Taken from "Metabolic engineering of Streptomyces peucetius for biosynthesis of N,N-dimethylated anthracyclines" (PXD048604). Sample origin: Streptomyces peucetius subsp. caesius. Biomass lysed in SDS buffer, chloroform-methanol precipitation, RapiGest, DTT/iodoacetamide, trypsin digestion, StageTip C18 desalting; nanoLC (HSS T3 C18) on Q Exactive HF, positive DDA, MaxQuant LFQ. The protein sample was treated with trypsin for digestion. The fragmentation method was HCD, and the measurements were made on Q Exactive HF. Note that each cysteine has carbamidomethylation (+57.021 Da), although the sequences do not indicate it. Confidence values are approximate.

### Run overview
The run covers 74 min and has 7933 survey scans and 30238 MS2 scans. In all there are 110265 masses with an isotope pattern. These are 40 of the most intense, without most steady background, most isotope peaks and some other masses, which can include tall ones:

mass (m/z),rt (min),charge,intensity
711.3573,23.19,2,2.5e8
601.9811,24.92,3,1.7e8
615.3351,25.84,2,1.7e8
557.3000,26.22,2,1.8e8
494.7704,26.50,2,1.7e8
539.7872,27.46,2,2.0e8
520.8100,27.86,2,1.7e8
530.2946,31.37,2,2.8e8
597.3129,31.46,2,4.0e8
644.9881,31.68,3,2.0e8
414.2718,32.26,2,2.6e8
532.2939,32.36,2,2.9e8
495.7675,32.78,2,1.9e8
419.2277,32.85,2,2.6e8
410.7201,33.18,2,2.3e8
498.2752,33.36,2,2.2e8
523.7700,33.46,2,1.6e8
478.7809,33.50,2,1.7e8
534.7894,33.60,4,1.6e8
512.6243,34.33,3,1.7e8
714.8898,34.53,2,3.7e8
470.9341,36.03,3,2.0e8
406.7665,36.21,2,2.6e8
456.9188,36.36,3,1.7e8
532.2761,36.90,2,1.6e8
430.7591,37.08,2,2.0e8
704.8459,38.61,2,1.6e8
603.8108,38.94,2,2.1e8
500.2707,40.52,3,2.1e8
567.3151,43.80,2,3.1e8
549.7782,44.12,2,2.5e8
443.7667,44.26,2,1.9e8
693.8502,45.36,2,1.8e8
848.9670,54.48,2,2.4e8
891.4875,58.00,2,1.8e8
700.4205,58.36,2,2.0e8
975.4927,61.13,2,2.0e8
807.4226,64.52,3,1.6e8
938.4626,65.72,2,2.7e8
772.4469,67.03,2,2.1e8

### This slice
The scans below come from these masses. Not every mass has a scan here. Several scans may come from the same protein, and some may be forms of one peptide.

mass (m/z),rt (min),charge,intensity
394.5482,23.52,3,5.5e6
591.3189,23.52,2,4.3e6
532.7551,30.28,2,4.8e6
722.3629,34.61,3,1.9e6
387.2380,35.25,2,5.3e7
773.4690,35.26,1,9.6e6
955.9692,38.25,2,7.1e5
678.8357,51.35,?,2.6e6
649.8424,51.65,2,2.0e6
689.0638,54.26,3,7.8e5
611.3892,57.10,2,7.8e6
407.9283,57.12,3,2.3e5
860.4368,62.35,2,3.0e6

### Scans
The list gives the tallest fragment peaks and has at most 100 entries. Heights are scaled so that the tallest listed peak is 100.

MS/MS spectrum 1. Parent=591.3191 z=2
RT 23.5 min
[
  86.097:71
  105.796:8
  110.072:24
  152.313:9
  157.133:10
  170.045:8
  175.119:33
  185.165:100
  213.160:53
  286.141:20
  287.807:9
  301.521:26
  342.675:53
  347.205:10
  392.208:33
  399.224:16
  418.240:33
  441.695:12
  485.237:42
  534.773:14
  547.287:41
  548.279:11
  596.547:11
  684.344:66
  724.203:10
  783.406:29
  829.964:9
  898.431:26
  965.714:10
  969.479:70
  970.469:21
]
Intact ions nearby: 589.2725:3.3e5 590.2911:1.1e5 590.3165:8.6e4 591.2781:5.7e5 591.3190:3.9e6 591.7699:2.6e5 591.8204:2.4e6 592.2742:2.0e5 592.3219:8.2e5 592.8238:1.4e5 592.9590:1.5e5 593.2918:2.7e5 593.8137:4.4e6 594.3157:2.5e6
Ions assigned:
175.119 y1 +R
347.205 y3 +TA
418.240 y4 +A
547.287 y5 +E
684.344 y6 +H
342.675 y6²⁺
783.406 y7 +V
392.208 y7²⁺
898.431 y8 +D
969.479 y9 +A
485.237 y9²⁺
534.773 y10²⁺ +V
213.160 b2 +LV
399.224 b4 +AD
185.165 a2
286.141 VAD internal
86.097 immonium L/I
110.072 immonium H
Rank 1: LVADVHEATAR
Confidence: 99%

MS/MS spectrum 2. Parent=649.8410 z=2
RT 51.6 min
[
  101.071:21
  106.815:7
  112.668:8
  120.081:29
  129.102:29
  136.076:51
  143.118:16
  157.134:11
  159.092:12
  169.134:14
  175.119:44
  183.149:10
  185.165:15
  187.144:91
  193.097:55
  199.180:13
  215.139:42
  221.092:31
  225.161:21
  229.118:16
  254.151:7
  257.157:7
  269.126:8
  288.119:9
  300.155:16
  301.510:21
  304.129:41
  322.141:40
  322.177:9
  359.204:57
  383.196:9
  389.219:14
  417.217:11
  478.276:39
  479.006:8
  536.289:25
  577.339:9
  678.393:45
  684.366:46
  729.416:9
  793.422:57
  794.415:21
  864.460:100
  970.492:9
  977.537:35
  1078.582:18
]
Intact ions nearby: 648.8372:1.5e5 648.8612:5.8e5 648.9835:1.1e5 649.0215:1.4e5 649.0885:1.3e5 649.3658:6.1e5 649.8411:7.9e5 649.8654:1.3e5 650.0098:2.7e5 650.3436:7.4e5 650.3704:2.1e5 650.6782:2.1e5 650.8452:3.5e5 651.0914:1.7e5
Ions assigned:
175.119 y1 +R
478.276 y4 +GFV
577.339 y5 +V
678.393 y6 +T
793.422 y7 +D
864.460 y8 +A
977.537 y9 +L
1078.582 y10 +T
221.092 b2 +GY
322.141 b3 +T
257.157 y2-NH3
304.129 b3-H2O
417.217 b4-H2O
193.097 a2
187.144 TL-CO internal
215.139 TL internal
288.119 ADT internal
300.155 LAD internal
120.081 immonium F
136.076 immonium Y
Rank 1: GYTLADTVGFVR
Confidence: 99%

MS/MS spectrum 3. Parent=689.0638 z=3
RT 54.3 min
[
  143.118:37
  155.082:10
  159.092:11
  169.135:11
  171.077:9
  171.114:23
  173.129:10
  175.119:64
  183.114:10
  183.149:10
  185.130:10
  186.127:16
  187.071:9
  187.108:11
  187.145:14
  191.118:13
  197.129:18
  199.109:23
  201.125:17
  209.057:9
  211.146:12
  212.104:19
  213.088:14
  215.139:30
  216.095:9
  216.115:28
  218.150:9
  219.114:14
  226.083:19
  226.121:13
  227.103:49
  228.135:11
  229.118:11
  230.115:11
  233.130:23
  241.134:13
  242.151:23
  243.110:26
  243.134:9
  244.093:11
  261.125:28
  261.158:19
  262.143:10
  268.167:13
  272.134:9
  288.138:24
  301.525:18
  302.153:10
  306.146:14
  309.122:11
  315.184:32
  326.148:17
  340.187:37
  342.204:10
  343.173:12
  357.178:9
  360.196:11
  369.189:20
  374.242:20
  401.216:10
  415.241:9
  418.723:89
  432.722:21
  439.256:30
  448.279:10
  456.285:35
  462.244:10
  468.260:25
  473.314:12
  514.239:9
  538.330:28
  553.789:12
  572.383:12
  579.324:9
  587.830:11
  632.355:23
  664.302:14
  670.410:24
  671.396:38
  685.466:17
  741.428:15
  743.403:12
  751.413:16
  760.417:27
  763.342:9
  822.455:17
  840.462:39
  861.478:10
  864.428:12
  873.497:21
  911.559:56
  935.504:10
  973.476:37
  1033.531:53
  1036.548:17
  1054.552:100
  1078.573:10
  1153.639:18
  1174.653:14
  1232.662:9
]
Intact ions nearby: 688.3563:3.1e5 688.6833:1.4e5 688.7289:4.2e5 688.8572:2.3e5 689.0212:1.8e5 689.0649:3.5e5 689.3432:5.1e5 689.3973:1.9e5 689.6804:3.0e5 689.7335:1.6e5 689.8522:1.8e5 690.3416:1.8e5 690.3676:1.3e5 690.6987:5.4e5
Ions assigned:
261.158 y2 +NK
374.242 y3 +I
473.314 y4 +V
572.383 y5 +V
685.466 y6 +I
911.559 y8 +PE
456.285 y8²⁺
229.118 b2 +EV
342.204 b3 +I
840.462 b8
1054.552 b10 +VD
1153.639 b11 +V
751.413 b7-H2O
822.455 b8-H2O
1036.548 b10-H2O
1232.662 b12-H2O
201.125 a2
228.135 VGA internal
340.187 PEI internal
439.256 VPEI internal
538.330 PEIVV internal
Rank 1: EVIRDVGAVDVPEIVVINK at M+1
Confidence: 99%

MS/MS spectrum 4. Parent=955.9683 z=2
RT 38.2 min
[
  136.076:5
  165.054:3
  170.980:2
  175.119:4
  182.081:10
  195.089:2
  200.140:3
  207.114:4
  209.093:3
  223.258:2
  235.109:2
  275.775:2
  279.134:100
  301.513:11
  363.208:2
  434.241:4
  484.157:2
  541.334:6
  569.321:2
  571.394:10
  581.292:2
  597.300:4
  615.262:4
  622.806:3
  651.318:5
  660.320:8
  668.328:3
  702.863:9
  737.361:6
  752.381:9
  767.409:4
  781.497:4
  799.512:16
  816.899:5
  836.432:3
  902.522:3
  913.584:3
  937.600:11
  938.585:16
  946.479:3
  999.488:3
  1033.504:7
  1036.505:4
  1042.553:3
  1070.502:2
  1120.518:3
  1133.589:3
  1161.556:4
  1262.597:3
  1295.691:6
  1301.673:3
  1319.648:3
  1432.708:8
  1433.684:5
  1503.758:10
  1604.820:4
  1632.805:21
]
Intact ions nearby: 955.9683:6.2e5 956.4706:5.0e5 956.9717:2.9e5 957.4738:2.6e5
Ions assigned:
182.081 y1 +Y
279.134 y2 +P
200.140 b2 +KA
363.208 b3 +Y
434.241 b4 +A
597.300 b5 +Y
668.328 b6 +A
767.409 b7 +V
1033.504 b9 +EH
1161.556 b11 +GA
581.292 b11²⁺
1262.597 b12 +T
1319.648 b13 +G
660.320 b13²⁺
1432.708 b14 +I
1503.758 b15 +A
752.381 b15²⁺
1632.805 b16 +E
816.899 b16²⁺
651.318 b6-NH3
622.806 b12-H2O²⁺
195.089 HG internal
207.114 AY-CO internal
235.109 AY internal
136.076 immonium Y
Rank 1: KAYAYAVEHGATGIAEPY
Confidence: 99%

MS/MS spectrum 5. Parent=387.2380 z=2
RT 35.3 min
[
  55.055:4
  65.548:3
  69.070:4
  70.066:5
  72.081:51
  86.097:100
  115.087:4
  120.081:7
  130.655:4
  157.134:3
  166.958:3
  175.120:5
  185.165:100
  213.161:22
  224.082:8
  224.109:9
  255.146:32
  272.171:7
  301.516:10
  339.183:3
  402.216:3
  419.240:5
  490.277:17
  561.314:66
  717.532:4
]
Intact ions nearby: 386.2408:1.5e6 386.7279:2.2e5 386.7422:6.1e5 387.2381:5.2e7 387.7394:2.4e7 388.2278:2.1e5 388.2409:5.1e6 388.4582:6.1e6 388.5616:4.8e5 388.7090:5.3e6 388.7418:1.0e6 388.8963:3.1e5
Ions assigned:
175.120 y1 +R
272.171 y2 +P
419.240 y3 +F
490.277 y4 +A
561.314 y5 +A
213.161 b2 +VI
255.146 y2-NH3
402.216 y3-NH3
185.165 a2
70.066 immonium P
72.081 immonium V
86.097 immonium L/I
120.081 immonium F
Rank 1: VIAAFPR
Confidence: 99%

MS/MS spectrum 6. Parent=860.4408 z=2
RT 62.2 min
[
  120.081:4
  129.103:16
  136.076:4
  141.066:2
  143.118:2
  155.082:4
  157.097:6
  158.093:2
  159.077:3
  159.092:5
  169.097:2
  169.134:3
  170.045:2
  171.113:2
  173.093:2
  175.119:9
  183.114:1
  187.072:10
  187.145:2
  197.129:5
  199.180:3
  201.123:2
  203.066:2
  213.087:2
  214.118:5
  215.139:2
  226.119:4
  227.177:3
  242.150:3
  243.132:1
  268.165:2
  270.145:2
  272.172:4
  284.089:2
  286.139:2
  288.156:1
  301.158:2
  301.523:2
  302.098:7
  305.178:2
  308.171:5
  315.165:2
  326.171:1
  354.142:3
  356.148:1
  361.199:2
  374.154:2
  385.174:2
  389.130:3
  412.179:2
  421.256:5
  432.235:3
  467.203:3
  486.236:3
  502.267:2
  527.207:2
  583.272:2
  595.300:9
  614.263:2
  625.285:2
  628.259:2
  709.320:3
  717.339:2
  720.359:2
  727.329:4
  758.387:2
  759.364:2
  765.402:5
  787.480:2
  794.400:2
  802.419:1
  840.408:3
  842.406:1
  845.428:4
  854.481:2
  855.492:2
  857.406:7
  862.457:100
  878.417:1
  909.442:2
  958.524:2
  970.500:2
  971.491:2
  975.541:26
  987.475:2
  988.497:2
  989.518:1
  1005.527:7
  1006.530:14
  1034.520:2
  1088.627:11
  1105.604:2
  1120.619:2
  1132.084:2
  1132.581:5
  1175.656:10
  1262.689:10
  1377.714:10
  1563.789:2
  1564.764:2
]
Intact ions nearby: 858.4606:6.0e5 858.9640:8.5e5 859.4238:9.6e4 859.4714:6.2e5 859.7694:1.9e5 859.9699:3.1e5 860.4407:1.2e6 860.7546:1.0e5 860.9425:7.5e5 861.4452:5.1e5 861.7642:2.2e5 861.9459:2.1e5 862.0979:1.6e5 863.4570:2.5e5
Ions assigned: no ion series assigned
Rank 1: no reliable match

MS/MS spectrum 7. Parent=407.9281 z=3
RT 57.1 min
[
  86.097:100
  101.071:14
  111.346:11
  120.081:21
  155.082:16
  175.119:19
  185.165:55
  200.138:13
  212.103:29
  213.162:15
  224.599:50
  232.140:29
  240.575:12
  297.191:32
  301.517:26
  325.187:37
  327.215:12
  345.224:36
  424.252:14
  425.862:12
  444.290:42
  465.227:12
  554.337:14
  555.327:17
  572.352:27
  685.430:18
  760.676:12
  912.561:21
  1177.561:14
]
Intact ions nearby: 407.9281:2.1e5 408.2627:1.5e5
Ions assigned:
175.119 y1 +R
232.140 y2 +G
345.224 y3 +I
444.290 y4 +V
572.352 y5 +Q
685.430 y6 +I
912.561 y9 +GGL
213.162 b2 +VL
424.252 b5 +PGG
327.215 y3-H2O
555.327 y5-NH3
185.165 a2
155.082 PG internal
212.103 PGG internal
325.187 LPGG internal
86.097 immonium L/I
101.071 immonium Q
Rank 1: VLPGGLIQVIGR
Confidence: 99%

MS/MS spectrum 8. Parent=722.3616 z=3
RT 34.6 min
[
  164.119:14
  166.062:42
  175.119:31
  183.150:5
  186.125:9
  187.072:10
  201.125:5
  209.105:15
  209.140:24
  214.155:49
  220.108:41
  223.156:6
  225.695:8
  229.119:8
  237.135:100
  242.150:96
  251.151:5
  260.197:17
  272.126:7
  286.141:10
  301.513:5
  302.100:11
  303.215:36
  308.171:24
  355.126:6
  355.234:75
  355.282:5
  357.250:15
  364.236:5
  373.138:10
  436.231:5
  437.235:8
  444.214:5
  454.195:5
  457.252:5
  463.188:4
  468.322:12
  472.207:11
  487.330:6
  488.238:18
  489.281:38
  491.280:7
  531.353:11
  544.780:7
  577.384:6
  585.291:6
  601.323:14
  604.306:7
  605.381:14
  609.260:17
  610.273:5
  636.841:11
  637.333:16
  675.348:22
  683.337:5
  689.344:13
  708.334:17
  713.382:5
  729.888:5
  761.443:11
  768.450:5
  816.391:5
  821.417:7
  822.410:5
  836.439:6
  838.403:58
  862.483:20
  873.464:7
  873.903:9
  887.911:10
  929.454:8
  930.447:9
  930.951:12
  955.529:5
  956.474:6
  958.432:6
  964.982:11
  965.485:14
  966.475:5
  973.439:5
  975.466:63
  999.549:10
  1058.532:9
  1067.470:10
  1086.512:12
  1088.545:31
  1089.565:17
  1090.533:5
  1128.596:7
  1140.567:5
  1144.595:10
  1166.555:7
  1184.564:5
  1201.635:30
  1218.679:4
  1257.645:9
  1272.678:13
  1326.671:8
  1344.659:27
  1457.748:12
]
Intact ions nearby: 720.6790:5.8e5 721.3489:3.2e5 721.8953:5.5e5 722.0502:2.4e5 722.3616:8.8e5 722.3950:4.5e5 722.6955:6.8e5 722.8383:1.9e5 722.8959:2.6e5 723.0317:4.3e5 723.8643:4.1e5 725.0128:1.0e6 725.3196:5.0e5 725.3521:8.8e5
Ions assigned:
260.197 y2 +LK
531.353 y5 +GTL
761.443 y7 +TE
862.483 y8 +T
999.549 y9 +H
1128.596 y10 +E
1257.645 y11 +E
1344.659 y12 +S
1457.748 y13 +I
929.454 y17²⁺
964.982 y18²⁺ +A
689.344 y19³⁺ +H
237.135 b2 +VH
308.171 b3 +A
609.260 b6 +DGE
708.334 b7 +V
821.417 b8 +I
1166.555 b11 +SEE
491.280 y9-H2O²⁺
1326.671 y12-H2O
956.474 y18-NH3²⁺
887.911 b17-H2O²⁺
209.140 a2
286.141 GEV internal
302.100 DGE internal
373.138 ADGE internal
965.485 y18²⁺ 13C
Rank 1: VHADGEVISEEHTTEGTLLK
Confidence: 99%

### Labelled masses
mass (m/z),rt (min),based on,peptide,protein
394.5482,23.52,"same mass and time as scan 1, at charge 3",LVADVHEATAR,-
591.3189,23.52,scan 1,LVADVHEATAR,-
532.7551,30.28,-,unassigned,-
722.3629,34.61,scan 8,VHADGEVISEEHTTEGTLLK,hflX
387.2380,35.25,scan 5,VIAAFPR,-
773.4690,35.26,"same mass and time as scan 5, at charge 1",VIAAFPR,-
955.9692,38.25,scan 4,KAYAYAVEHGATGIAEPY,-
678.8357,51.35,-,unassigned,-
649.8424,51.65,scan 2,GYTLADTVGFVR,hflX
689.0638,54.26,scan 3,EVIRDVGAVDVPEIVVINK at M+1,hflX
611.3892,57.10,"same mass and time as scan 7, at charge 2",VLPGGLIQVIGR,-
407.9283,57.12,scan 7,VLPGGLIQVIGR,-
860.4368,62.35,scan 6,unassigned,-

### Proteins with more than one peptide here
- Scans 2, 3 and 8: 3 peptides of GTPase HflX (hflX, A0ABY6ID03). These scans cover residues 323-334, 377-395 and 458-477 of its 496 residues.